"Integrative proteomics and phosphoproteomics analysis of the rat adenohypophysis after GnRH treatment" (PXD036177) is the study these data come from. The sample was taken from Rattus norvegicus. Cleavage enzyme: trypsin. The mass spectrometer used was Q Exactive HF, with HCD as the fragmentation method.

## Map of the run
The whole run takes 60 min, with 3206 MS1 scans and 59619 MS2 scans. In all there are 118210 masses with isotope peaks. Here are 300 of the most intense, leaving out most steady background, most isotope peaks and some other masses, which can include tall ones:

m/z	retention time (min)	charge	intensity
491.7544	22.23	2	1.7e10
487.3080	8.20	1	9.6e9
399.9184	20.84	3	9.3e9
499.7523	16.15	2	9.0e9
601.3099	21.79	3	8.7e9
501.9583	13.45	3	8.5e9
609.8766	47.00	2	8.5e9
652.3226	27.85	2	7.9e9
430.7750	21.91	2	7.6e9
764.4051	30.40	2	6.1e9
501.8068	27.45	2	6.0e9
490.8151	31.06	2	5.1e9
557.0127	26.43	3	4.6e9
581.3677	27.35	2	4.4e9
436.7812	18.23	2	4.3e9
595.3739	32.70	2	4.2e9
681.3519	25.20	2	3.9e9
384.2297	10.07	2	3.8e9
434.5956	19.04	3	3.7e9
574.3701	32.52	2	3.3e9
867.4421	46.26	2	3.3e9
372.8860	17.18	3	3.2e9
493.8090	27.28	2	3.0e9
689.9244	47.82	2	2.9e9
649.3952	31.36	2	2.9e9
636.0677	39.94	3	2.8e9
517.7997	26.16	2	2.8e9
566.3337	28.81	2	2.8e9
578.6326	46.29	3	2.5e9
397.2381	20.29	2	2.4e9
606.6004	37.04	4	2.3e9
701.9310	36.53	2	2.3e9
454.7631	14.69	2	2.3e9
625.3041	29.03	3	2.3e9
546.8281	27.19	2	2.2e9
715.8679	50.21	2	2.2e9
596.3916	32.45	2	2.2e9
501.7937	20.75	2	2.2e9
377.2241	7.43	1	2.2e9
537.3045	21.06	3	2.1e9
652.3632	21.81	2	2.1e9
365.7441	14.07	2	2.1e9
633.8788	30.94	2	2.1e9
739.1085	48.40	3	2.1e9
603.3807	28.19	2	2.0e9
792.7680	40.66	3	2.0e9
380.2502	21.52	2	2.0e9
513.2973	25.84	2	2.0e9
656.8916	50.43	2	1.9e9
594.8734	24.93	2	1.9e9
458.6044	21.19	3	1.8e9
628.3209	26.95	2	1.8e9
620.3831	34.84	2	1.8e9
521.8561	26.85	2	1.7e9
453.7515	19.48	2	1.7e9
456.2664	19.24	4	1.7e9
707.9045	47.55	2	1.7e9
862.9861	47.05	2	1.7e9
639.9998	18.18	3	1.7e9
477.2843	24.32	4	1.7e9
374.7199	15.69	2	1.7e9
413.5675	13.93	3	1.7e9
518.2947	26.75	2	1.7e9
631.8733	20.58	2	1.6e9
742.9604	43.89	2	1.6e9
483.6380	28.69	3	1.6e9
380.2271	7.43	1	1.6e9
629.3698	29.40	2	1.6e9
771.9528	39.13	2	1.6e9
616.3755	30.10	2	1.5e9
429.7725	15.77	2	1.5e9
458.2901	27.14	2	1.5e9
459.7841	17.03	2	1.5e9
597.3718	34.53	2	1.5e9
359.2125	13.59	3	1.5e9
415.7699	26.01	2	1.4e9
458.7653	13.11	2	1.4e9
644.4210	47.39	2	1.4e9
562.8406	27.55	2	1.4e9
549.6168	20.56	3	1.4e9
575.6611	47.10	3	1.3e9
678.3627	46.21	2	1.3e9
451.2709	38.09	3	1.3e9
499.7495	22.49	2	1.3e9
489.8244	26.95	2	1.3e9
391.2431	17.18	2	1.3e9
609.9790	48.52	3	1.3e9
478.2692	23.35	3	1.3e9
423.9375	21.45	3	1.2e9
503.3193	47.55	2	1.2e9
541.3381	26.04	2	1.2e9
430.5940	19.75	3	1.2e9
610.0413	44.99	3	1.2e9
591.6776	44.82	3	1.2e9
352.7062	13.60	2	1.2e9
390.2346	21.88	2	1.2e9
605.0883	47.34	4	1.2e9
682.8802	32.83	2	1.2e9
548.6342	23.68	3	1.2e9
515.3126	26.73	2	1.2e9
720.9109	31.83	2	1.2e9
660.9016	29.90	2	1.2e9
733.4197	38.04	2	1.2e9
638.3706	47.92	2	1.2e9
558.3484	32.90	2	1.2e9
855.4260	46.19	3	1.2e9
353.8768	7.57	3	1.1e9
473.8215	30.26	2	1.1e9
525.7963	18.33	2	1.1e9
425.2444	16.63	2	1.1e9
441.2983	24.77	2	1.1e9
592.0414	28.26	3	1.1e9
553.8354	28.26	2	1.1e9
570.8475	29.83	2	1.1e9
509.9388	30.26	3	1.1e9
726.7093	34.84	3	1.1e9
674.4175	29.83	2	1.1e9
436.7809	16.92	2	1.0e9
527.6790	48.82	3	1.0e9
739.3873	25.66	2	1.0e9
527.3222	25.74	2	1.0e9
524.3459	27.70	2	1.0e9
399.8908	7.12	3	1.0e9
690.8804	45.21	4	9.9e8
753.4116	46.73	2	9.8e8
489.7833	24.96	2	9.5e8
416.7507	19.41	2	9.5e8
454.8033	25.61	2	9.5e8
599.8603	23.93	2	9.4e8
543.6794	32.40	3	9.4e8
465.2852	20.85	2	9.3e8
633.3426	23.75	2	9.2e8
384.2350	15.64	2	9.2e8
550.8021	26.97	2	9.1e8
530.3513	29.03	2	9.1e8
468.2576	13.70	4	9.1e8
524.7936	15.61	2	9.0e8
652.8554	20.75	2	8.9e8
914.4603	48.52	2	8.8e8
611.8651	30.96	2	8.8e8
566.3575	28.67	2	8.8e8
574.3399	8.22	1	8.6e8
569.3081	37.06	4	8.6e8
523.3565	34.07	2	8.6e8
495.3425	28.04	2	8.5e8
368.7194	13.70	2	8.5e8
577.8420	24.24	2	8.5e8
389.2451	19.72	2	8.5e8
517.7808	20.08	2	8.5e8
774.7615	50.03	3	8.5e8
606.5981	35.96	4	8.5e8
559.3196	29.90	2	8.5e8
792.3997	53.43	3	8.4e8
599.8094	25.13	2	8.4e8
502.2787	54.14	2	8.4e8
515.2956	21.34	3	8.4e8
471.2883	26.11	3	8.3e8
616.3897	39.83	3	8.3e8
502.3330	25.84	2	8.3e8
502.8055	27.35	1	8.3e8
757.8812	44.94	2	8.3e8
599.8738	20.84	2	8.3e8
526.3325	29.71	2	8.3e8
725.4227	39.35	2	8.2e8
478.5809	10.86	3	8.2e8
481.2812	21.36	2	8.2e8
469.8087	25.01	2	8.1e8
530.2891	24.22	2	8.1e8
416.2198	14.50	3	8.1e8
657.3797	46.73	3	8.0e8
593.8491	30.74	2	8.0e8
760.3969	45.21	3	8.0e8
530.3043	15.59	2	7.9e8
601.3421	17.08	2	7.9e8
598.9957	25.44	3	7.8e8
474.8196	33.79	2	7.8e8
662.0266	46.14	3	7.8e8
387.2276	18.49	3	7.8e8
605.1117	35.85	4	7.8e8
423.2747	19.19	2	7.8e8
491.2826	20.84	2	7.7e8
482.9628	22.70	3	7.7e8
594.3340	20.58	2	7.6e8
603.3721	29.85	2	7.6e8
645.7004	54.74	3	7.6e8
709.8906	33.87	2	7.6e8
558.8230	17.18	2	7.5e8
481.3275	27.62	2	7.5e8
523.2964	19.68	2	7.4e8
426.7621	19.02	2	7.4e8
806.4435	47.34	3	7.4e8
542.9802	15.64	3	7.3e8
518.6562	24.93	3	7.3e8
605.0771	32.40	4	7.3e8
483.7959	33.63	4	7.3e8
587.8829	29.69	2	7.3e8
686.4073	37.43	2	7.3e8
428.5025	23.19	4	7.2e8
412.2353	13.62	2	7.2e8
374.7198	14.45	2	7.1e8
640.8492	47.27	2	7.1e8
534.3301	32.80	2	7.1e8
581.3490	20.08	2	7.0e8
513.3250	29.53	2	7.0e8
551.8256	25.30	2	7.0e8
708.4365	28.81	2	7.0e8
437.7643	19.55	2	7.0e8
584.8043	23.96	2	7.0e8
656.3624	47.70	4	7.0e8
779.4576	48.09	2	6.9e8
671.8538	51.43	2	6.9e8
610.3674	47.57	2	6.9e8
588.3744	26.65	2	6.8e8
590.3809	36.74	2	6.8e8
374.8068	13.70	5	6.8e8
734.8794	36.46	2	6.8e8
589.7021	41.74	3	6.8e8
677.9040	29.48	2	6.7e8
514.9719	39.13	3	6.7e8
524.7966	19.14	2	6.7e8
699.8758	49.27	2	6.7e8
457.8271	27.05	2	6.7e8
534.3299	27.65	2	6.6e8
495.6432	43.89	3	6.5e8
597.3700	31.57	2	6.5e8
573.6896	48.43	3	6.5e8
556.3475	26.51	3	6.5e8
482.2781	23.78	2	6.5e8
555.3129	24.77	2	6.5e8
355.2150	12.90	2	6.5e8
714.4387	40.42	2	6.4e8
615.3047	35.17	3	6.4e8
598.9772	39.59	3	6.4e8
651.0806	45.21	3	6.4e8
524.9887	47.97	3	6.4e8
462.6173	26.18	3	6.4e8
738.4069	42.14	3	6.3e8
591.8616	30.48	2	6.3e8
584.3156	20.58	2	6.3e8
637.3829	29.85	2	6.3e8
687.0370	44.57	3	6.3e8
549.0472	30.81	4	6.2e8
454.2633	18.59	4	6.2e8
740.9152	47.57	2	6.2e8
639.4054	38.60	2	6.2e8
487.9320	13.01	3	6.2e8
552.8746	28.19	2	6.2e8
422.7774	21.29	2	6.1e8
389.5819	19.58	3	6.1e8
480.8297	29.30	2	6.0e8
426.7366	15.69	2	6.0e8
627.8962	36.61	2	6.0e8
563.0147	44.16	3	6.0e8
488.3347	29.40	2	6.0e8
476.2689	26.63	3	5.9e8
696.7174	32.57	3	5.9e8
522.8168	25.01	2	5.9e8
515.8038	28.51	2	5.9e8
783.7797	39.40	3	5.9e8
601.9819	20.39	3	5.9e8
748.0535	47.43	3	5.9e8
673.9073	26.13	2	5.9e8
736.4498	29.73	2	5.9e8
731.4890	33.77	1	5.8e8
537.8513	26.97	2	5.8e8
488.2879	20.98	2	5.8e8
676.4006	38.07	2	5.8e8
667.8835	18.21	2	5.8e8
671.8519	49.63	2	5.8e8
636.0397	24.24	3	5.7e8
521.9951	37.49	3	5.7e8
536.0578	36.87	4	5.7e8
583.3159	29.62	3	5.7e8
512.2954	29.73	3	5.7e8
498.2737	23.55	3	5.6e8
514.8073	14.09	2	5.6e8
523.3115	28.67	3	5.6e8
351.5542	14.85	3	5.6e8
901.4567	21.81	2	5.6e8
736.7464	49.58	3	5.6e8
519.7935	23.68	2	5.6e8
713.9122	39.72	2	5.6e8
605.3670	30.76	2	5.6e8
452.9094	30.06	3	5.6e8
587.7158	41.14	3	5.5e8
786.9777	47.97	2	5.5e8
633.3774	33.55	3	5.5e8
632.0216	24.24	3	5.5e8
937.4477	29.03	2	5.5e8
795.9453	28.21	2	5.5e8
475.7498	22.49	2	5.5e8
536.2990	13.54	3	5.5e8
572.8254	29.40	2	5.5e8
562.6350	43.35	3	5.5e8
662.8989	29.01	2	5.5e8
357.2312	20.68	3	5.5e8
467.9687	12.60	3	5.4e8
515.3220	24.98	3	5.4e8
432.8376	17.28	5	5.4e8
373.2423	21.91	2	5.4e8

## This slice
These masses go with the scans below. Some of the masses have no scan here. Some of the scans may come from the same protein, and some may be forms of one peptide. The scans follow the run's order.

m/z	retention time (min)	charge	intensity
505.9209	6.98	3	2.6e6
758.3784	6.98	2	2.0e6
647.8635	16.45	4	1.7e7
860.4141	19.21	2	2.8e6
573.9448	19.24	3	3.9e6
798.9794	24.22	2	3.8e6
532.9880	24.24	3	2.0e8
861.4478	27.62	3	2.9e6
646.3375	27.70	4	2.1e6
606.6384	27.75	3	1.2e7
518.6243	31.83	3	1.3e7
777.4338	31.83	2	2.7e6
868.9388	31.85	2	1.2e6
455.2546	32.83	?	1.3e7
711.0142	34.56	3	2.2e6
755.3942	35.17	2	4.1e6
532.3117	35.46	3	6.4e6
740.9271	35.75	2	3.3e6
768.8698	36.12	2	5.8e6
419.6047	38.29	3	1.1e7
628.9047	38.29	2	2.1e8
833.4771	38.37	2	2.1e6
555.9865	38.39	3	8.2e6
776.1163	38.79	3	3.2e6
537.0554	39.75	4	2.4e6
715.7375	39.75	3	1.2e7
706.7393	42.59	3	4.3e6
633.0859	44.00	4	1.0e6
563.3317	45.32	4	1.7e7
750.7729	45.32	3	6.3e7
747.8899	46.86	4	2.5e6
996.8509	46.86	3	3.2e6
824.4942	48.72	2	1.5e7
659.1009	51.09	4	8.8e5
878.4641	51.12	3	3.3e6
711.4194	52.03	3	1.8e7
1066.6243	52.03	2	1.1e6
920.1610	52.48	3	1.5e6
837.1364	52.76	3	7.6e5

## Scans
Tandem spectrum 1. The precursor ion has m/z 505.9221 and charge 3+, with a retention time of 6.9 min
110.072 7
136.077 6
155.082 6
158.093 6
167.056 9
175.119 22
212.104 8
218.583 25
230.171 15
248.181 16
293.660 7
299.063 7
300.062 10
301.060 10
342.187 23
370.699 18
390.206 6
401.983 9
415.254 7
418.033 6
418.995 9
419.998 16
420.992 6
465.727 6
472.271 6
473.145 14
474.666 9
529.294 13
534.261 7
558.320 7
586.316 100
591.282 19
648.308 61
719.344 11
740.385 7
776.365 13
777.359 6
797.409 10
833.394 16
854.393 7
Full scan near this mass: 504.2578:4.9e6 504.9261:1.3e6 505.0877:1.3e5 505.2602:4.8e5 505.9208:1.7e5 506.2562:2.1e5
Suggested sequence: [+229.1629]-GGAGGGPGGAGGGSSQR, 99%
From: Phosphofurin acidic cluster sorting protein 1 (Pacs1, O88588)
Ion assignments: 155.082 -> internal GP, 158.093 -> y1-NH3, 175.119 -> y1, 212.104 -> internal GGP, 230.171 -> whole tag, 390.206 -> y3, 415.254 -> b3, 465.727 -> y11++, 472.271 -> b4, 529.294 -> b5, 534.261 -> y5, 558.320 -> a6, 586.316 -> b6, 591.282 -> y6, 648.308 -> y7, 719.344 -> y8, 740.385 -> b8, 776.365 -> y9, 797.409 -> b9, 833.394 -> y10

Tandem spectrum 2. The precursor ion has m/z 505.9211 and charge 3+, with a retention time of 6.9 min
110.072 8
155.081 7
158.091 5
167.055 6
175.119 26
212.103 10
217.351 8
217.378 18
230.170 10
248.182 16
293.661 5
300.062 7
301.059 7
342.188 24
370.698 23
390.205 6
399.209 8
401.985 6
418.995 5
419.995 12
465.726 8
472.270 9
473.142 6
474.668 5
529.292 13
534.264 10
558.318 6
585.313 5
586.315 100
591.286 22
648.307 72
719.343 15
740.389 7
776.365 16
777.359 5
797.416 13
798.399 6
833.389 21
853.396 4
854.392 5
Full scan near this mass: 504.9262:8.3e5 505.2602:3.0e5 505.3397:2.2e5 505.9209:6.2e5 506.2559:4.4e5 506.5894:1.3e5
The same precursor as scan 1 and at about the same time. Recurring here: that scan's y1, y5, y6, y7, y8, y9, y10 and y11++.
Suggested sequence: [+229.1629]-GGAGGGPGGAGGGSSQR, 99%
From: Phosphofurin acidic cluster sorting protein 1 (Pacs1, O88588)
Ion assignments: 155.081 -> internal GP, 158.091 -> y1-NH3, 175.119 -> y1, 212.103 -> internal GGP, 230.170 -> whole tag, 465.726 -> y11++, 472.270 -> b4, 529.292 -> b5, 534.264 -> y5, 558.318 -> a6, 586.315 -> b6, 591.286 -> y6, 648.307 -> y7, 719.343 -> y8, 740.389 -> b8, 776.365 -> y9, 797.416 -> b9, 833.389 -> y10

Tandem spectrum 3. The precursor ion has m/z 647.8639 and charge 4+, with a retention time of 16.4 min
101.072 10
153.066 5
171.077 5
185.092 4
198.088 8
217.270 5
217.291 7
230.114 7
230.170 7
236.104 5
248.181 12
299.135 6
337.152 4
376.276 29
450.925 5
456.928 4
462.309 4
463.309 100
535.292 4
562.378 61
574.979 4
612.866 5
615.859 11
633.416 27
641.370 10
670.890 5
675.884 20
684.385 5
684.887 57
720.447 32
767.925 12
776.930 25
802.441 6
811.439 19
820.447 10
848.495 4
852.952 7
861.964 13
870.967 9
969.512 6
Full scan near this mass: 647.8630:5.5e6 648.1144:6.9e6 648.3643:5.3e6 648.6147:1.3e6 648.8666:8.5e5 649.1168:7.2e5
Suggested sequence: unassigned

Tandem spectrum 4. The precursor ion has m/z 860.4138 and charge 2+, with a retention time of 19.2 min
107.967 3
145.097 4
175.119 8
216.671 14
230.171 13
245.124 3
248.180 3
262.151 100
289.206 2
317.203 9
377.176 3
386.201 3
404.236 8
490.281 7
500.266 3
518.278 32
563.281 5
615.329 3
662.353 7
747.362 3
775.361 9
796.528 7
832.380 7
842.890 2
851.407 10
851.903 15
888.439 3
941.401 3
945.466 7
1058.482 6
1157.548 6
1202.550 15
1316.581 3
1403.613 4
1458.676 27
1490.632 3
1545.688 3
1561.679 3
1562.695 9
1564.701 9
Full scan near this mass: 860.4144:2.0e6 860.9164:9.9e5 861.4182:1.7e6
Suggested sequence: [+229.1629]-SSNPC[+57.0215]GPEVSVDSR, 99%
From: Zinc finger, DBF-type containing 2 (Zdbf2, D4A582)
Ion assignments: 175.119 -> y1, 230.171 -> whole tag, 245.124 -> y2-NH3, 262.151 -> y2, 289.206 -> a1, 317.203 -> b1, 377.176 -> y3, 404.236 -> b2, 490.281 -> a3, 500.266 -> b3-H2O, 518.278 -> b3, 563.281 -> y5, 615.329 -> b4, 662.353 -> y6, 747.362 -> a5, 775.361 -> b5, 832.380 -> b6, 851.407 -> prec-H2O++, 851.903 -> prec-NH3++, 888.439 -> y8, 945.466 -> y9, 1058.482 -> b8, 1157.548 -> b9, 1202.550 -> y11, 1316.581 -> y12, 1403.613 -> y13, 1458.676 -> b12, 1545.688 -> b13

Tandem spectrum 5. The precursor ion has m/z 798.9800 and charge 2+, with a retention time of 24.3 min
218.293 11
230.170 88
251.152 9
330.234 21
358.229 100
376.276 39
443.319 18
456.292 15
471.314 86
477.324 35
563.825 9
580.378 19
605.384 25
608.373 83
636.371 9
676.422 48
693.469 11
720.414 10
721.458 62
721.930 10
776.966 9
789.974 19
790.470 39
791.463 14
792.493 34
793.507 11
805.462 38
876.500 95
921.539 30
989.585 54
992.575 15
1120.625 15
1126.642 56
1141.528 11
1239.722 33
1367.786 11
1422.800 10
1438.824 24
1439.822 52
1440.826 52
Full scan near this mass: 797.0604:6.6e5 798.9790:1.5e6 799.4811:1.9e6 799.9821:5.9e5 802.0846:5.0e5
Suggested sequence: [+229.1629]-QLHLAEAQTK[+229.1629], 99%
From: Ribosome-binding protein 1 (Rrbp1, F1M853)
Ion assignments: 230.170 -> whole tag, 251.152 -> internal LH, 330.234 -> a1, 358.229 -> b1, 376.276 -> y1, 443.319 -> a2, 471.314 -> b2, 477.324 -> y2, 563.825 -> y8++, 580.378 -> a3, 605.384 -> y3, 608.373 -> b3, 676.422 -> y4, 721.458 -> b4, 789.974 -> prec-H2O++, 790.470 -> prec-NH3++, 792.493 -> b5, 805.462 -> y5, 876.500 -> y6, 921.539 -> b6, 989.585 -> y7, 992.575 -> b7, 1120.625 -> b8, 1126.642 -> y8, 1239.722 -> y9

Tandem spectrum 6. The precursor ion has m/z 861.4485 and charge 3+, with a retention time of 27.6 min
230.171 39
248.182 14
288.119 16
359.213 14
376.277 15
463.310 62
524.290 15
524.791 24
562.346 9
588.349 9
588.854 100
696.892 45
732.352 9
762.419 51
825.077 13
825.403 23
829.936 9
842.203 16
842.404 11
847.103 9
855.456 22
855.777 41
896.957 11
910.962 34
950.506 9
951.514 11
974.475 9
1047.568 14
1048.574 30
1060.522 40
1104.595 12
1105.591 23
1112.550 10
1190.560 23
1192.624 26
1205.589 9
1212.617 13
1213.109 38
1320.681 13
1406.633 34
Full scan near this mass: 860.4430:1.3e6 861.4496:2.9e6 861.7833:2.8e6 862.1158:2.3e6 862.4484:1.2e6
Suggested sequence: [+229.1629]-ENC[+57.0215]VELTDTDGK[+229.1629]PSDSK[+229.1629], 99%
From: Zinc finger, DBF-type containing 2 (Zdbf2, D4A582)
Ion assignments: 230.171 -> whole tag, 359.213 -> b1, 376.277 -> y1, 463.310 -> y2, 588.854 -> y7++, 696.892 -> y9++, 732.352 -> b4, 762.419 -> y5, 855.777 -> prec-NH3+++, 910.962 -> b12++, 974.475 -> b6, 1060.522 -> b15++, 1190.560 -> b8, 1406.633 -> b10

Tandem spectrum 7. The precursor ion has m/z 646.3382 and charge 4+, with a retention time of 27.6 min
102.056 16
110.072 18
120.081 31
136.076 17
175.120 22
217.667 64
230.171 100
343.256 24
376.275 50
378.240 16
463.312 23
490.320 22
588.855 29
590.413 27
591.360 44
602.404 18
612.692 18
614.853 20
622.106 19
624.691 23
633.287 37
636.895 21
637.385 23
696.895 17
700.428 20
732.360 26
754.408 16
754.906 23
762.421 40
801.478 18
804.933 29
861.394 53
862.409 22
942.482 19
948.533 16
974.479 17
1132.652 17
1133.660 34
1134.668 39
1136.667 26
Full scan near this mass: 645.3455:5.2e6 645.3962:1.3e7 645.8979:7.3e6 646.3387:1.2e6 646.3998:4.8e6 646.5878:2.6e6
Same neutral mass as scan 6, at another charge and at about the same time. Shared peaks include that scan's b4, b6, y1, y2, y5, y7++ and y9++.
Suggested sequence: [+229.1629]-ENC[+57.0215]VELTDTDGK[+229.1629]PSDSK[+229.1629], 99%
From: Zinc finger, DBF-type containing 2 (Zdbf2, D4A582)
Ion assignments: 102.056 -> imm(E), 230.171 -> whole tag, 376.275 -> y1, 463.312 -> y2, 588.855 -> y7++, 633.287 -> b3, 696.895 -> y9++, 732.360 -> b4, 754.408 -> y10++, 754.906 -> y10++ isotope, 762.421 -> y5, 804.933 -> y11++, 861.394 -> b5, 974.479 -> b6

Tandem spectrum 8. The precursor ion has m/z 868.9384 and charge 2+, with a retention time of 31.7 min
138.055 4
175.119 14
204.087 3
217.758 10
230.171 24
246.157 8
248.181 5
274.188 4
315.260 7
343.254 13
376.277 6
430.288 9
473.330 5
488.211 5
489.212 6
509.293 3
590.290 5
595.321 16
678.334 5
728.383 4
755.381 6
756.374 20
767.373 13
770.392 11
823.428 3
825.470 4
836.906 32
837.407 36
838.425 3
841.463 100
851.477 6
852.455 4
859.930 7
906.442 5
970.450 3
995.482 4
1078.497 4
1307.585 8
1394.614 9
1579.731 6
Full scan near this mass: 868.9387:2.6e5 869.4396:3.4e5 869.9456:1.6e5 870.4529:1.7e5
Suggested sequence: [+229.1629]-ISPFSQEEAGSEAR, 90%
From: AT-rich interactive domain-containing protein 4A (Arid4a, A0A0G2K094)
Ion assignments: 175.119 -> y1, 230.171 -> whole tag, 246.157 -> y2, 315.260 -> a1, 343.254 -> b1, 430.288 -> b2, 590.290 -> y6, 859.930 -> prec-H2O++, 1307.585 -> y12, 1394.614 -> y13

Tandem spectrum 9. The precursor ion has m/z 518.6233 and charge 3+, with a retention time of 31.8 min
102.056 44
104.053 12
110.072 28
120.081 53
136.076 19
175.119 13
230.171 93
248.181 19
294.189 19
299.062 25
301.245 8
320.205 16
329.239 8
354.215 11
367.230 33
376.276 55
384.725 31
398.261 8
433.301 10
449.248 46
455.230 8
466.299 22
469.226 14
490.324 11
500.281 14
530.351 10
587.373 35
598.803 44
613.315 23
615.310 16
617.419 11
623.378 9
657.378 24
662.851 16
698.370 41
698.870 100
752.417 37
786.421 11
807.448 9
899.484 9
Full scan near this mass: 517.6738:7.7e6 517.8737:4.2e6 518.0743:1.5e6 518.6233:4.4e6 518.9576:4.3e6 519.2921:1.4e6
Suggested sequence: [+229.1629]-VGAAEEELQK[+229.1629] with a sodium ion in place of a proton (+21.982 Da); the site is not settled, 90%
From: Ribosome-binding protein 1 (Rrbp1, F1M853)
Ion assignments: 102.056 -> imm(E), 230.171 -> whole tag, 301.245 -> a1, 329.239 -> b1, 376.276 -> y1, 384.725 -> y4++, 449.248 -> y5++, 613.315 -> y9++, 617.419 -> y3, 657.378 -> b5, 786.421 -> b6

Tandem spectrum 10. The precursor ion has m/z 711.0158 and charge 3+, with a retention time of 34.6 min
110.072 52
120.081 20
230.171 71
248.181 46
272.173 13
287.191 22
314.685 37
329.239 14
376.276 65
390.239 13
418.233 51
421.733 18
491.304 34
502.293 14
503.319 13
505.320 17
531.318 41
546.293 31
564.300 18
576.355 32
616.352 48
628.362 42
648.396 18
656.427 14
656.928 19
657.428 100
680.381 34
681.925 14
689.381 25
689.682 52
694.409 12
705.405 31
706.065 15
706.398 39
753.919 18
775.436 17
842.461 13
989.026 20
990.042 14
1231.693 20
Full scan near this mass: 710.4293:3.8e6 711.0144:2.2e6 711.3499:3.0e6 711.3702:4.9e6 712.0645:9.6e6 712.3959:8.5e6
Suggested sequence: [+229.1629]-LYEAM[+15.9949]C[+57.0215]EFHEAEK[+229.1629], 99%
From: RNA polymerase-associated protein CTR9 homolog (Ctr9, G3V897)
Ion assignments: 110.072 -> imm(H), 120.081 -> imm(F), 230.171 -> whole tag, 376.276 -> y1, 421.733 -> y5++, 505.320 -> y2, 576.355 -> y3, 689.682 -> prec-CH4SO+++, 705.405 -> y4, 706.398 -> b4, 842.461 -> y5

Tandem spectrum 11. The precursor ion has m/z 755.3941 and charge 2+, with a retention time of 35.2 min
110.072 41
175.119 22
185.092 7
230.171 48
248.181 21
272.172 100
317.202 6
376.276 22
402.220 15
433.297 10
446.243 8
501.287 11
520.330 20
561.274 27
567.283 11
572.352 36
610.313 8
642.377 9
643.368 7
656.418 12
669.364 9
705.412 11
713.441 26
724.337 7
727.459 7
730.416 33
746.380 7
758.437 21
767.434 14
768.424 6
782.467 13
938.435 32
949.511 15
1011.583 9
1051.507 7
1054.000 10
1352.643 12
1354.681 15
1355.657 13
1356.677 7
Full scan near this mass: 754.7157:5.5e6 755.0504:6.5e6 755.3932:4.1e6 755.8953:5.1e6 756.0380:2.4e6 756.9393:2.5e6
Suggested sequence: [+229.1629]-SEDYVDIVQGR, 99%
From: Procollagen-lysine,2-oxoglutarate 5-dioxygenase 1 (Plod1, Q63321)
Ion assignments: 175.119 -> y1, 230.171 -> whole tag, 317.202 -> b1, 446.243 -> b2, 561.274 -> b3, 572.352 -> y5, 669.364 -> y6-H2O, 724.337 -> b4, 746.380 -> prec-H2O++, 768.424 -> y7-H2O, 938.435 -> b6, 949.511 -> y8, 1051.507 -> b7

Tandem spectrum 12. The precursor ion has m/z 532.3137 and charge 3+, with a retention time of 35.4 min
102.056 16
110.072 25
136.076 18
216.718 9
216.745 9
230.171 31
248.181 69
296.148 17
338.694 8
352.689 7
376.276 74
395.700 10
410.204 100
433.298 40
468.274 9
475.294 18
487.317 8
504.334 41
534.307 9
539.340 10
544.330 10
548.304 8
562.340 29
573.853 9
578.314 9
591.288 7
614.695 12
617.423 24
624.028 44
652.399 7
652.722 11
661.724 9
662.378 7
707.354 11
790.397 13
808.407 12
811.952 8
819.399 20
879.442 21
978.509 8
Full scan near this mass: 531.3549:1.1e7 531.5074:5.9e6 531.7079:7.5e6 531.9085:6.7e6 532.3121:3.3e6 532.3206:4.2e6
Suggested sequence: [+229.1629]-NAYETAVLQK[+229.1629], 99%
From: Zinc finger, DBF-type containing 2 (Zdbf2, D4A582)
Ion assignments: 102.056 -> imm(E), 136.076 -> imm(Y), 230.171 -> whole tag, 376.276 -> y1, 504.334 -> y2, 578.314 -> b3, 617.423 -> y3, 707.354 -> b4, 790.397 -> b5-H2O, 808.407 -> b5, 879.442 -> b6, 978.509 -> b7

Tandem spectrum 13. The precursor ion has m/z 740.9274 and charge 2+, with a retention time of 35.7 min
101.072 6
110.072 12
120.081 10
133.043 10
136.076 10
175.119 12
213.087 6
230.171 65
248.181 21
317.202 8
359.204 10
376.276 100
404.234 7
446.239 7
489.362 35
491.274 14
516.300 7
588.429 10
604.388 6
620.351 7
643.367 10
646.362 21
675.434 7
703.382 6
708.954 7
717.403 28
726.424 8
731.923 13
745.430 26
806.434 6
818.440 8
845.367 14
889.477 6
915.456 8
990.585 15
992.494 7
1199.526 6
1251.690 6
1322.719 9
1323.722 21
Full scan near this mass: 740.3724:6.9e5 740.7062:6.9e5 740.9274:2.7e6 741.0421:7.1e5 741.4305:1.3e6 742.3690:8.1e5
Suggested sequence: [+229.1629]-SSSPAFGELK[+229.1629], 99%
From: Methylenetetrahydrofolate reductase (Mthfr, A6IU41)
Ion assignments: 120.081 -> imm(F), 230.171 -> whole tag, 317.202 -> b1, 376.276 -> y1, 404.234 -> b2, 489.362 -> y2, 491.274 -> b3, 675.434 -> y4, 731.923 -> prec-H2O++, 806.434 -> b6, 990.585 -> y7, 992.494 -> b8

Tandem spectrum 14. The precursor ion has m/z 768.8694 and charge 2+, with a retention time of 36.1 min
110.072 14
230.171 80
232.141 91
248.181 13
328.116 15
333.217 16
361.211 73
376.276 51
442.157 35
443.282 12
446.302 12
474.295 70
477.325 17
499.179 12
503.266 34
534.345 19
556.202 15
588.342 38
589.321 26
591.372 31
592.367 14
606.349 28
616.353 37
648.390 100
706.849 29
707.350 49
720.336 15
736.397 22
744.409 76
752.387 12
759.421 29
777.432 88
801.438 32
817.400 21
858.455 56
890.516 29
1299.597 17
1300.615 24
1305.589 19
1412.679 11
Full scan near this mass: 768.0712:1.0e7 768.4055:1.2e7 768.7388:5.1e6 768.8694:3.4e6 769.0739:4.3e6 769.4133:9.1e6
Suggested sequence: no reliable match

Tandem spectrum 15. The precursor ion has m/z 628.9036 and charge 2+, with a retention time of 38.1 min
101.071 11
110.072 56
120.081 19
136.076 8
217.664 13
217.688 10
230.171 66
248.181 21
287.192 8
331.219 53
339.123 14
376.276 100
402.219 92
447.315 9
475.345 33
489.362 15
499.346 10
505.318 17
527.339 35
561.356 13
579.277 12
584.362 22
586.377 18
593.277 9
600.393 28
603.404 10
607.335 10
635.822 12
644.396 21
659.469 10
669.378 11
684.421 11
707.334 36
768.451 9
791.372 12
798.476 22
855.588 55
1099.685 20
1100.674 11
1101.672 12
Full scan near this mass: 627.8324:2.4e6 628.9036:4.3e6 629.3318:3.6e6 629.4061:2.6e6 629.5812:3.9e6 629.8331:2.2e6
Suggested sequence: [+229.1629]-GDPVAVLK[+229.1629], 99%
From: Ribosome-binding protein 1 (Rrbp1, F1M853)
Ion assignments: 230.171 -> whole tag, 287.192 -> b1, 376.276 -> y1, 402.219 -> b2, 489.362 -> y2, 659.469 -> y4, 669.378 -> b5, 768.451 -> b6, 855.588 -> y6

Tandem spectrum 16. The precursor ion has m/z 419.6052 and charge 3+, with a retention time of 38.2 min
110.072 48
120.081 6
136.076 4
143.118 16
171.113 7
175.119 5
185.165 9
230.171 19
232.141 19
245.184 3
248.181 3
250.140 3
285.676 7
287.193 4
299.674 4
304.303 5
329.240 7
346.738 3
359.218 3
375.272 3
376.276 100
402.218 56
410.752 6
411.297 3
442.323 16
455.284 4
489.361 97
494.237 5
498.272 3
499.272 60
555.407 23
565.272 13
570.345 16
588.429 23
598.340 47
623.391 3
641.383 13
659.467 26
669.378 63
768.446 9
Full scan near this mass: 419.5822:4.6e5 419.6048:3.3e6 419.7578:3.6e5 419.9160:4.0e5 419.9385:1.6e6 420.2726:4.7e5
Same neutral mass as scan 15, at another charge and at about the same time. Shared peaks include scan 15's b1, b2, b5, b6, y1, y2 and y4.
Suggested sequence: [+229.1629]-GDPVAVLK[+229.1629], 99%
From: Ribosome-binding protein 1 (Rrbp1, F1M853)
Ion assignments: 143.118 -> internal VA-CO, 171.113 -> internal VA, 230.171 -> whole tag, 245.184 -> y2++, 287.193 -> b1, 376.276 -> y1, 402.218 -> b2, 489.361 -> y2, 499.272 -> b3, 570.345 -> a4, 588.429 -> y3, 598.340 -> b4, 641.383 -> a5, 659.467 -> y4, 669.378 -> b5, 768.446 -> b6

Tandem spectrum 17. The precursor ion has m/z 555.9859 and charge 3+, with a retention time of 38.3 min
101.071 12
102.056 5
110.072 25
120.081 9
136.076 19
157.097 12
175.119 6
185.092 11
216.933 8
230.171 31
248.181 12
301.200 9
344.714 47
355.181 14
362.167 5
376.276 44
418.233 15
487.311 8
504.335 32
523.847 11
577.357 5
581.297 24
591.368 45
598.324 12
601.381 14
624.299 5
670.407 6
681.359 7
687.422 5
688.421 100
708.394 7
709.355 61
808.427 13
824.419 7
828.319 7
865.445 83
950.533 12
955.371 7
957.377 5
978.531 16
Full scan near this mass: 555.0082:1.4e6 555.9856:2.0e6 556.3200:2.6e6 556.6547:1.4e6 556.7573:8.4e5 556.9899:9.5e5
Suggested sequence: [+229.1629]-GMYQVGLPSQK[+229.1629], 99%
From: UDP-N-acetylhexosamine pyrophosphorylase-like protein 1 (Uap1l1, B5DEH4)
Ion assignments: 101.071 -> imm(Q), 136.076 -> imm(Y), 157.097 -> internal VG, 185.092 -> internal PS, 230.171 -> whole tag, 344.714 -> y4++, 376.276 -> y1, 418.233 -> b2, 487.311 -> y2-NH3, 504.335 -> y2, 581.297 -> b3, 591.368 -> y3, 670.407 -> y4-H2O, 681.359 -> a4, 688.421 -> y4, 709.355 -> b4, 808.427 -> b5, 865.445 -> b6, 950.533 -> a7, 978.531 -> b7

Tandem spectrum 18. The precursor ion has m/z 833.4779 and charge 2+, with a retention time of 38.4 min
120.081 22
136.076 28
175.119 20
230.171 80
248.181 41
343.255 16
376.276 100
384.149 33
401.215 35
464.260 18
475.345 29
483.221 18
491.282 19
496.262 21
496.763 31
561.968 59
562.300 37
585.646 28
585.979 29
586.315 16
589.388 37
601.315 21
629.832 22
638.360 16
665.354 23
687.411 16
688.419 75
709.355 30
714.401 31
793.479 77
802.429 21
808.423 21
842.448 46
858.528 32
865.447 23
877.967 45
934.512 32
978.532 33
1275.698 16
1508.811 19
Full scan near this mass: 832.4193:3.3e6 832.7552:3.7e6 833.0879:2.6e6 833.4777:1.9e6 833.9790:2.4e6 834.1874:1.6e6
Same neutral mass as scan 17, in a different charge state and at about the same time. Recurring here: that scan's b4, b5, b6, b7, y1 and y4.
Suggested sequence: [+229.1629]-GMYQVGLPSQK[+229.1629], 99%
From: UDP-N-acetylhexosamine pyrophosphorylase-like protein 1 (Uap1l1, B5DEH4)
Ion assignments: 136.076 -> imm(Y), 230.171 -> whole tag, 376.276 -> y1, 688.419 -> y4, 709.355 -> b4, 808.423 -> b5, 858.528 -> y6, 865.447 -> b6, 978.532 -> b7

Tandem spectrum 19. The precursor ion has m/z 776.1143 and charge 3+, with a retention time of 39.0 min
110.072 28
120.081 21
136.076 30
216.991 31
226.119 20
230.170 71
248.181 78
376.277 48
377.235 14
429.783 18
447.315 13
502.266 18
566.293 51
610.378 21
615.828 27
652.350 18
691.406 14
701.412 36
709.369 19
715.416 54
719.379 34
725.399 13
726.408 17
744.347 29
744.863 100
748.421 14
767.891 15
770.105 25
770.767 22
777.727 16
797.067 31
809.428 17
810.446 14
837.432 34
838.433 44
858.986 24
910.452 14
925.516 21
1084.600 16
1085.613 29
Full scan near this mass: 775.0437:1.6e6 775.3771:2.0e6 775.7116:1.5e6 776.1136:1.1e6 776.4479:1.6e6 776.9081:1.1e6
Suggested sequence: [+229.1629]-RK[+229.1629]DEISVDSLDFSK[+229.1629], 85%
From: Serine/threonine-protein phosphatase 2A 55 kDa regulatory subunit B beta isoform (Ppp2r2b, P36877)
Ion assignments: 120.081 -> imm(F), 230.170 -> whole tag, 376.277 -> y1, 429.783 -> b3++, 610.378 -> y3, 701.412 -> b8++, 725.399 -> y4, 770.105 -> prec-H2O+++, 858.986 -> b11++, 925.516 -> y6

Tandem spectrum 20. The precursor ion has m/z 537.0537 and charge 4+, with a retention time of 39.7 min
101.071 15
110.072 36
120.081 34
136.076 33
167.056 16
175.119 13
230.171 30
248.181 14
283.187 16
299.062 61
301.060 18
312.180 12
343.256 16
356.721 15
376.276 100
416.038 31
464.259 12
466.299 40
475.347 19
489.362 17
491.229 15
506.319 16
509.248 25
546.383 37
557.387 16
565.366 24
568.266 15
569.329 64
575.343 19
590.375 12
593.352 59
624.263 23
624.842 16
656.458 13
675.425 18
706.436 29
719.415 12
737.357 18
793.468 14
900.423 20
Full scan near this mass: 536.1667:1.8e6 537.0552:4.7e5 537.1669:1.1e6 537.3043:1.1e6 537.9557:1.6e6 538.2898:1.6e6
Suggested sequence: [+229.1629]-IYSLSSQPIDHEGIK[+229.1629], 99%
From: Phosphofurin acidic cluster sorting protein 1 (Pacs1, O88588)
Ion assignments: 101.071 -> imm(Q), 110.072 -> imm(H), 136.076 -> imm(Y), 230.171 -> whole tag, 343.256 -> b1, 376.276 -> y1, 464.259 -> y6++, 489.362 -> y2, 506.319 -> b2, 546.383 -> y3, 569.329 -> y8++, 575.343 -> b3-H2O, 593.352 -> b3, 624.842 -> y9-NH3++, 675.425 -> y4, 706.436 -> b4, 793.468 -> b5

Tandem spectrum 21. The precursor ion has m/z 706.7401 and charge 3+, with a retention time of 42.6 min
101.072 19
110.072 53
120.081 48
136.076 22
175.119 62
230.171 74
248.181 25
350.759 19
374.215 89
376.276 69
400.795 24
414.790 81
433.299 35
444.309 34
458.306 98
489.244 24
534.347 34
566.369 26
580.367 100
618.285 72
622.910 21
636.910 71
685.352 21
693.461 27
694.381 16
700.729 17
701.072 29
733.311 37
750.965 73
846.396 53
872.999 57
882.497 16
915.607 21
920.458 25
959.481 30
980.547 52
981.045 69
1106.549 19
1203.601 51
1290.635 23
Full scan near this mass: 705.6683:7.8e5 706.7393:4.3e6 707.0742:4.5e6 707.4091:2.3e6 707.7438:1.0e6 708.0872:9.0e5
Suggested sequence: [+229.1629]-K[+229.1629]LQSPFILDEDQAR, 99%
From: UDP-N-acetylhexosamine pyrophosphorylase-like protein 1 (Uap1l1, B5DEH4)
Ion assignments: 101.072 -> imm(Q), 120.081 -> imm(F), 175.119 -> y1, 230.171 -> whole tag, 350.759 -> b2++, 374.215 -> y3, 414.790 -> b3++, 458.306 -> b4++, 489.244 -> y4, 580.367 -> b6++, 618.285 -> y5, 636.910 -> b7++, 700.729 -> prec-H2O+++, 733.311 -> y6, 750.965 -> b9++, 846.396 -> y7, 872.999 -> b11++, 915.607 -> b4, 959.481 -> y8, 1106.549 -> y9, 1203.601 -> y10, 1290.635 -> y11

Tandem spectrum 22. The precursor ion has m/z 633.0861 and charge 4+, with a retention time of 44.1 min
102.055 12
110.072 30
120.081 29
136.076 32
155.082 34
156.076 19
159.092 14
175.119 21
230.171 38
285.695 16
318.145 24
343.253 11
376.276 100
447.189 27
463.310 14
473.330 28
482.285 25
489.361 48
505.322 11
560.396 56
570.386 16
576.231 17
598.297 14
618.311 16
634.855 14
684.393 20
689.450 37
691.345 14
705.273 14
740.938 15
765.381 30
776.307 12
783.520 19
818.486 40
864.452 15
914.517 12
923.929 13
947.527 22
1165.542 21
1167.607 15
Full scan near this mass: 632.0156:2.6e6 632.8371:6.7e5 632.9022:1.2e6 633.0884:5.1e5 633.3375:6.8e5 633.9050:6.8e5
Suggested sequence: [+229.1629]-SADWVSDWSSRPENIPPK[+229.1629], 60%
From: Bnip3l protein (Bnip3l, Q66HQ4), if the peptide is right
Ion assignments: 102.055 -> imm(E), 159.092 -> imm(W), 230.171 -> whole tag, 285.695 -> y3++, 376.276 -> y1, 473.330 -> y2, 570.386 -> y3, 923.929 -> b14++

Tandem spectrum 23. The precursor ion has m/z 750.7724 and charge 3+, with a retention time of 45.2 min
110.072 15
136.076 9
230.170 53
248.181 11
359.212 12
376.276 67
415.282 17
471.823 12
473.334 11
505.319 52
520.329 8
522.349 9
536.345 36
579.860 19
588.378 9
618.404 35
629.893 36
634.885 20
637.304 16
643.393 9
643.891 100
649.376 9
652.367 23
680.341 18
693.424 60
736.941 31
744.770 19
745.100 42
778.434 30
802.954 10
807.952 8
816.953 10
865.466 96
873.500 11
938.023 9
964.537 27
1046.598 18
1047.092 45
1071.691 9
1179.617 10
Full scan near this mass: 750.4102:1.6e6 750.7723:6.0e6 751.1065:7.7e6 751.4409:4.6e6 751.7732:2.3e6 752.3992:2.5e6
Suggested sequence: [+229.1629]-LK[+229.1629]ELESQVSC[+57.0215]LEK[+229.1629], 99%
From: Ribosome-binding protein 1 (Rrbp1, F1M853)
Ion assignments: 230.170 -> whole tag, 376.276 -> y1, 415.282 -> b3++, 471.823 -> b4++, 505.319 -> y2, 536.345 -> b5++, 579.860 -> b6++, 618.404 -> y3, 634.885 -> b7-H2O++, 643.891 -> b7++, 693.424 -> b8++, 736.941 -> b9++, 744.770 -> prec-H2O+++, 745.100 -> prec-NH3+++, 778.434 -> y4, 807.952 -> b10-H2O++, 816.953 -> b10++, 865.466 -> y5, 873.500 -> b11++, 938.023 -> b12++, 964.537 -> y6, 1071.691 -> b5, 1179.617 -> y8

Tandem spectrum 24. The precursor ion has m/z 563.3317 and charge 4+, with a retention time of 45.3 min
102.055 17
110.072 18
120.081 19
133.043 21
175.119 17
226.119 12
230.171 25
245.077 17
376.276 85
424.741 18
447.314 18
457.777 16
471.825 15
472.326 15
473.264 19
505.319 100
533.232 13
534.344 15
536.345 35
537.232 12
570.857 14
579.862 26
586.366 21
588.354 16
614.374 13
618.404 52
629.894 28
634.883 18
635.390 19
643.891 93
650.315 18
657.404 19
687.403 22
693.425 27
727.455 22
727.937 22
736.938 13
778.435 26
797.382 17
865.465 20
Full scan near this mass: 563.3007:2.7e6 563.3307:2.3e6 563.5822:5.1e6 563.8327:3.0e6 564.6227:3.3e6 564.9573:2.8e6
Same neutral mass as scan 23, at another charge and at about the same time. Shared peaks include that scan's b7++, b8++, b9++, y1, y2, y3, y4 and y5.
Suggested sequence: [+229.1629]-LK[+229.1629]ELESQVSC[+57.0215]LEK[+229.1629], 99%
From: Ribosome-binding protein 1 (Rrbp1, F1M853)
Ion assignments: 102.055 -> imm(E), 133.043 -> imm(C(cam)), 230.171 -> whole tag, 376.276 -> y1, 471.825 -> b4++, 472.326 -> b4++ isotope, 505.319 -> y2, 536.345 -> b5++, 570.857 -> b6-H2O++, 579.862 -> b6++, 618.404 -> y3, 634.883 -> b7-H2O++, 635.390 -> b7-H2O++ isotope, 643.891 -> b7++, 693.425 -> b8++, 727.937 -> b9-H2O++, 736.938 -> b9++, 778.435 -> y4, 865.465 -> y5

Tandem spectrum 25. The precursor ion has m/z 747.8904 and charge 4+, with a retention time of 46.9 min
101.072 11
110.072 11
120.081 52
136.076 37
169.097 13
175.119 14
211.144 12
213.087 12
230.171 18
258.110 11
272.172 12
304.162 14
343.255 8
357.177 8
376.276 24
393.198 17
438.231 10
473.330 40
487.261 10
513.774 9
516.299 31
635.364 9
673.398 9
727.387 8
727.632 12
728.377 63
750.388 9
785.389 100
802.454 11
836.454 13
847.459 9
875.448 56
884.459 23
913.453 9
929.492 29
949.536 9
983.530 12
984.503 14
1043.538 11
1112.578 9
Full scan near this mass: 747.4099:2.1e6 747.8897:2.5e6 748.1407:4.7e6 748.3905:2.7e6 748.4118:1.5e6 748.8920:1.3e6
Suggested sequence: [+229.1629]-TANPDFPAVSSGIYVQEVVPNSPSQR, 90%
From: Serine protease HTRA3 (Htra3, D3ZA76)
Ion assignments: 101.072 -> imm(Q), 120.081 -> imm(F), 136.076 -> imm(Y), 169.097 -> internal PA, 175.119 -> y1, 213.087 -> internal PD, 230.171 -> whole tag, 258.110 -> internal QE, 357.177 -> internal VQE, 393.198 -> y7++, 487.261 -> y4, 516.299 -> b3, 728.377 -> b5, 785.389 -> y7, 875.448 -> b6, 884.459 -> y8, 983.530 -> y9, 1043.538 -> b8, 1112.578 -> y10

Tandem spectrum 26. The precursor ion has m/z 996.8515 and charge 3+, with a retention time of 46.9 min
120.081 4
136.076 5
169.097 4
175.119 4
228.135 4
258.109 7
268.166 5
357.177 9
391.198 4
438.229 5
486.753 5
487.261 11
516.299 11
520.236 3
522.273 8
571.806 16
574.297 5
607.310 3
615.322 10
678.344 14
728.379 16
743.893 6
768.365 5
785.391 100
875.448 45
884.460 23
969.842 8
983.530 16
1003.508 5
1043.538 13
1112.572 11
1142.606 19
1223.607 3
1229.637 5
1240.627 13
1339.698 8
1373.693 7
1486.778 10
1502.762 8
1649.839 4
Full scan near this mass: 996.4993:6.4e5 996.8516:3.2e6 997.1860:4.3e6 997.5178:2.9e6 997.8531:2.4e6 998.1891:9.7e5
Same neutral mass as scan 25, in a different charge state and at about the same time. Recurring here: that scan's b6, b8, y1, y4, y7, y8, y9 and y10.
Suggested sequence: [+229.1629]-TANPDFPAVSSGIYVQEVVPNSPSQR, 99%
From: Serine protease HTRA3 (Htra3, D3ZA76)
Ion assignments: 120.081 -> imm(F), 136.076 -> imm(Y), 169.097 -> internal PA, 175.119 -> y1, 228.135 -> internal VQ, 258.109 -> internal QE, 268.166 -> internal PAV, 357.177 -> internal VQE, 391.198 -> internal YVQ, 487.261 -> y4, 516.299 -> b3, 574.297 -> y5, 728.379 -> b5, 768.365 -> y7-NH3, 785.391 -> y7, 875.448 -> b6, 884.460 -> y8, 983.530 -> y9, 1043.538 -> b8, 1112.572 -> y10, 1142.606 -> b9, 1223.607 -> y11-NH3, 1229.637 -> b10, 1240.627 -> y11, 1339.698 -> y12, 1373.693 -> b12, 1486.778 -> b13, 1502.762 -> y13, 1649.839 -> b14

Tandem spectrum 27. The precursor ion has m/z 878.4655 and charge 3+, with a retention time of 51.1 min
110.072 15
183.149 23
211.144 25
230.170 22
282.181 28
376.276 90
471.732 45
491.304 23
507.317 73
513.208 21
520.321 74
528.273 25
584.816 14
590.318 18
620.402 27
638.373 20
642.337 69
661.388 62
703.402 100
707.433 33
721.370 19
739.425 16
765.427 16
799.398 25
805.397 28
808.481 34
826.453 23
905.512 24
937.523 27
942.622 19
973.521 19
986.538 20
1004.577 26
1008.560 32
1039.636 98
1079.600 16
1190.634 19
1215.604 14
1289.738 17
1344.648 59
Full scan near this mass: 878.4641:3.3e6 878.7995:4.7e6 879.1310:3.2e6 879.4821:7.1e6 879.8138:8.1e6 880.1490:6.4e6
Suggested sequence: [+229.1629]-VTC[+57.0215]LPWNDEPLAAETSLMK[+229.1629], 99%
From: Methylenetetrahydrofolate reductase (Mthfr, A6IU41)
Ion assignments: 183.149 -> internal LP-CO, 211.144 -> internal LP, 230.170 -> whole tag, 282.181 -> internal PLA, 376.276 -> y1, 507.317 -> y2, 513.208 -> internal PWND, 590.318 -> b3, 620.402 -> y3, 703.402 -> b4, 707.433 -> y4, 808.481 -> y5, 937.523 -> y6, 986.538 -> b6, 1008.560 -> y7, 1079.600 -> y8, 1215.604 -> b8, 1289.738 -> y10, 1344.648 -> b9

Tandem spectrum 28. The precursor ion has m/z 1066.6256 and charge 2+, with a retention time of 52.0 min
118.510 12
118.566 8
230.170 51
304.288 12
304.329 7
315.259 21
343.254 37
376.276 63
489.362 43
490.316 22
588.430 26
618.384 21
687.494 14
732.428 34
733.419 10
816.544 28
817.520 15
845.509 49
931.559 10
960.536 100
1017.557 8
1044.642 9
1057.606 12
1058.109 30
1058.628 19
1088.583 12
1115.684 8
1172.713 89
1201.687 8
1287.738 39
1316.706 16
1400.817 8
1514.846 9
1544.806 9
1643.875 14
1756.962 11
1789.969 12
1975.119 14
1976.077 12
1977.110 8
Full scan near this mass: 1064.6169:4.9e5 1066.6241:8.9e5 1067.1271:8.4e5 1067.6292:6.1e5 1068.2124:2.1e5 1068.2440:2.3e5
Suggested sequence: [+229.1629]-IFQNLDGALDEVVLK[+229.1629], 99%
From: Procollagen-lysine,2-oxoglutarate 5-dioxygenase 1 (Plod1, Q63321)
Ion assignments: 230.170 -> whole tag, 315.259 -> a1, 343.254 -> b1, 376.276 -> y1, 489.362 -> y2, 490.316 -> b2, 588.430 -> y3, 618.384 -> b3, 687.494 -> y4, 732.428 -> b4, 816.544 -> y5, 845.509 -> b5, 931.559 -> y6, 960.536 -> b6, 1017.557 -> b7, 1044.642 -> y7, 1057.606 -> prec-H2O++, 1058.109 -> prec-NH3++, 1088.583 -> b8, 1115.684 -> y8, 1172.713 -> y9, 1201.687 -> b9, 1287.738 -> y10, 1316.706 -> b10, 1400.817 -> y11, 1514.846 -> y12, 1544.806 -> b12, 1643.875 -> b13, 1756.962 -> b14, 1789.969 -> y14

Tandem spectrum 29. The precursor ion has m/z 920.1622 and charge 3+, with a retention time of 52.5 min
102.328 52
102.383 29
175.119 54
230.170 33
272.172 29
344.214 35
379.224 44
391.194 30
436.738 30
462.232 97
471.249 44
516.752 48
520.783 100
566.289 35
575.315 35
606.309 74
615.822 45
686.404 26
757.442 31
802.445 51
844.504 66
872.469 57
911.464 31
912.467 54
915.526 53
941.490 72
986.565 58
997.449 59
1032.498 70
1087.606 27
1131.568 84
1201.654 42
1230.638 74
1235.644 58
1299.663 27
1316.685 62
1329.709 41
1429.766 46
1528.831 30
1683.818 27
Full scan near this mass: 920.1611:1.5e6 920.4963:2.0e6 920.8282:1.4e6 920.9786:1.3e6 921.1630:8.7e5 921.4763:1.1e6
Suggested sequence: [+229.1629]-LTQNADC[+57.0215]VVVLDNTALNLIATDR, 99%
From: Tubulin gamma-1 chain (Tubg1, P83888)
Ion assignments: 175.119 -> y1, 230.170 -> whole tag, 391.194 -> y3, 462.232 -> y4, 575.315 -> y5, 686.404 -> b4, 757.442 -> b5, 802.445 -> y7, 872.469 -> b6, 915.526 -> y8, 986.565 -> y9, 1032.498 -> b7, 1087.606 -> y10, 1131.568 -> b8, 1201.654 -> y11, 1230.638 -> b9, 1299.663 -> y12-NH3, 1316.685 -> y12, 1329.709 -> b10, 1429.766 -> y13, 1528.831 -> y14
Likely interfering peptide: [+229.1629]-NFDFEDVFVNIPR (2+, m/z 920.98): 272.172 -> y2, 606.309 -> b3, 844.504 -> y7, 997.449 -> b6, 1235.644 -> y10

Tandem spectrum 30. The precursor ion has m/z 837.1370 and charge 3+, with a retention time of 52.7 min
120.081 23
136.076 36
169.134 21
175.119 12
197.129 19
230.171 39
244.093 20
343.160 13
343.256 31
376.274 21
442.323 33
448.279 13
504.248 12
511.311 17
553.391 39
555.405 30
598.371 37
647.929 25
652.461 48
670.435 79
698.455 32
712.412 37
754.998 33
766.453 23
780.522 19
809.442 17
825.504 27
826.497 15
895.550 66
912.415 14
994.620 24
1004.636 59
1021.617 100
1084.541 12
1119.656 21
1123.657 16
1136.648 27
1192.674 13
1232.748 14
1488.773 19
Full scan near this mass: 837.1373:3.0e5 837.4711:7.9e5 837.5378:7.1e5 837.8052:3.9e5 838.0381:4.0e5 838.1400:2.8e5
Suggested sequence: no peptide assigned

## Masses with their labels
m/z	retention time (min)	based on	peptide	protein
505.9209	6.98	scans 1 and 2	[+229.1629]-GGAGGGPGGAGGGSSQR	Pacs1
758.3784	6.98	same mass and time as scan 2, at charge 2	[+229.1629]-GGAGGGPGGAGGGSSQR	Pacs1
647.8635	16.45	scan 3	unassigned	-
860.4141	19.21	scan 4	[+229.1629]-SSNPC[+57.0215]GPEVSVDSR	Zdbf2
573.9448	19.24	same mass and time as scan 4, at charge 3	[+229.1629]-SSNPC[+57.0215]GPEVSVDSR	Zdbf2
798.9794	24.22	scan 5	[+229.1629]-QLHLAEAQTK[+229.1629]	Rrbp1
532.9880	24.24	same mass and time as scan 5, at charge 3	[+229.1629]-QLHLAEAQTK[+229.1629]	Rrbp1
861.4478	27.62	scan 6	[+229.1629]-ENC[+57.0215]VELTDTDGK[+229.1629]PSDSK[+229.1629]	Zdbf2
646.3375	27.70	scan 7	[+229.1629]-ENC[+57.0215]VELTDTDGK[+229.1629]PSDSK[+229.1629]	Zdbf2
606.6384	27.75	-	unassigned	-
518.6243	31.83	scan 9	[+229.1629]-VGAAEEELQK[+229.1629] + a sodium ion in place of a proton (+21.982 Da) (site open)	Rrbp1
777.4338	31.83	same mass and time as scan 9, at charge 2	[+229.1629]-VGAAEEELQK[+229.1629] + a sodium ion in place of a proton (+21.982 Da) (site open)	Rrbp1
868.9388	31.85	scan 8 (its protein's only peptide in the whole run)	[+229.1629]-ISPFSQEEAGSEAR	Arid4a (rests on one peptide)
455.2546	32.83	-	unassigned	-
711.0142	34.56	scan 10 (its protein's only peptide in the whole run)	[+229.1629]-LYEAM[+15.9949]C[+57.0215]EFHEAEK[+229.1629]	Ctr9 (rests on one peptide)
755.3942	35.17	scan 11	[+229.1629]-SEDYVDIVQGR	Plod1
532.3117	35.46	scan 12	[+229.1629]-NAYETAVLQK[+229.1629]	Zdbf2
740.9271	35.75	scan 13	[+229.1629]-SSSPAFGELK[+229.1629]	Mthfr
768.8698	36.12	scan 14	unassigned	-
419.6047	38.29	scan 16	[+229.1629]-GDPVAVLK[+229.1629]	Rrbp1
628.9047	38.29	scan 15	[+229.1629]-GDPVAVLK[+229.1629]	Rrbp1
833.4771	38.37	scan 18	[+229.1629]-GMYQVGLPSQK[+229.1629]	Uap1l1
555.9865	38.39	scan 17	[+229.1629]-GMYQVGLPSQK[+229.1629]	Uap1l1
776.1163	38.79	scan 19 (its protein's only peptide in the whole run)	[+229.1629]-RK[+229.1629]DEISVDSLDFSK[+229.1629]	Ppp2r2b (rests on one peptide)
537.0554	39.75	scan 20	[+229.1629]-IYSLSSQPIDHEGIK[+229.1629]	Pacs1
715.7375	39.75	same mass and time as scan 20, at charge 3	[+229.1629]-IYSLSSQPIDHEGIK[+229.1629]	Pacs1
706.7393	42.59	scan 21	[+229.1629]-K[+229.1629]LQSPFILDEDQAR	Uap1l1
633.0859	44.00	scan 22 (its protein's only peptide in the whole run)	[+229.1629]-SADWVSDWSSRPENIPPK[+229.1629] (uncertain)	Bnip3l, if the peptide is right (rests on one peptide)
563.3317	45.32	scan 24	[+229.1629]-LK[+229.1629]ELESQVSC[+57.0215]LEK[+229.1629]	Rrbp1
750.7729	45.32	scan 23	[+229.1629]-LK[+229.1629]ELESQVSC[+57.0215]LEK[+229.1629]	Rrbp1
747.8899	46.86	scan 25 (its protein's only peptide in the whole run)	[+229.1629]-TANPDFPAVSSGIYVQEVVPNSPSQR	Htra3 (rests on one peptide)
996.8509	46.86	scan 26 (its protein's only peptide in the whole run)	[+229.1629]-TANPDFPAVSSGIYVQEVVPNSPSQR	Htra3 (rests on one peptide)
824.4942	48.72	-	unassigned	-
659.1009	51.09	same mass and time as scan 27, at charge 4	[+229.1629]-VTC[+57.0215]LPWNDEPLAAETSLMK[+229.1629]	Mthfr
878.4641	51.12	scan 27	[+229.1629]-VTC[+57.0215]LPWNDEPLAAETSLMK[+229.1629]	Mthfr
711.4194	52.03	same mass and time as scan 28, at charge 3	[+229.1629]-IFQNLDGALDEVVLK[+229.1629]	Plod1
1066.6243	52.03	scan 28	[+229.1629]-IFQNLDGALDEVVLK[+229.1629]	Plod1
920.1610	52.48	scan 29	[+229.1629]-LTQNADC[+57.0215]VVVLDNTALNLIATDR	Tubg1
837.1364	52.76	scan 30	unassigned	-

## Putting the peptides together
- Scans 1, 2 and 20: 2 peptides of Phosphofurin acidic cluster sorting protein 1 (Pacs1, O88588). These scans cover residues 5-21 and 248-262 of its 961 residues.
- Scans 4, 6, 7 and 12: 3 peptides of Zinc finger, DBF-type containing 2 (Zdbf2, D4A582). These scans cover residues 1085-1101, 1383-1396 and 2189-2198 of its 2376 residues.
- Scans 5, 9, 15, 16, 23 and 24: 4 peptides of Ribosome-binding protein 1 (Rrbp1, F1M853). These scans cover residues 742-749, 1036-1048, 1102-1111 and 1207-1216 of its 1453 residues.
- Scans 11 and 28: 2 peptides of Procollagen-lysine,2-oxoglutarate 5-dioxygenase 1 (Plod1, Q63321). These scans cover residues 207-221 and 432-442 of its 728 residues.
- Scans 13 and 27: 2 peptides of Methylenetetrahydrofolate reductase (Mthfr, A6IU41). These scans cover residues 432-441 and 490-508 of its 695 residues.
- Scans 17, 18 and 21: 2 peptides of UDP-N-acetylhexosamine pyrophosphorylase-like protein 1 (Uap1l1, B5DEH4). These scans cover residues 126-136 and 487-500 of its 507 residues.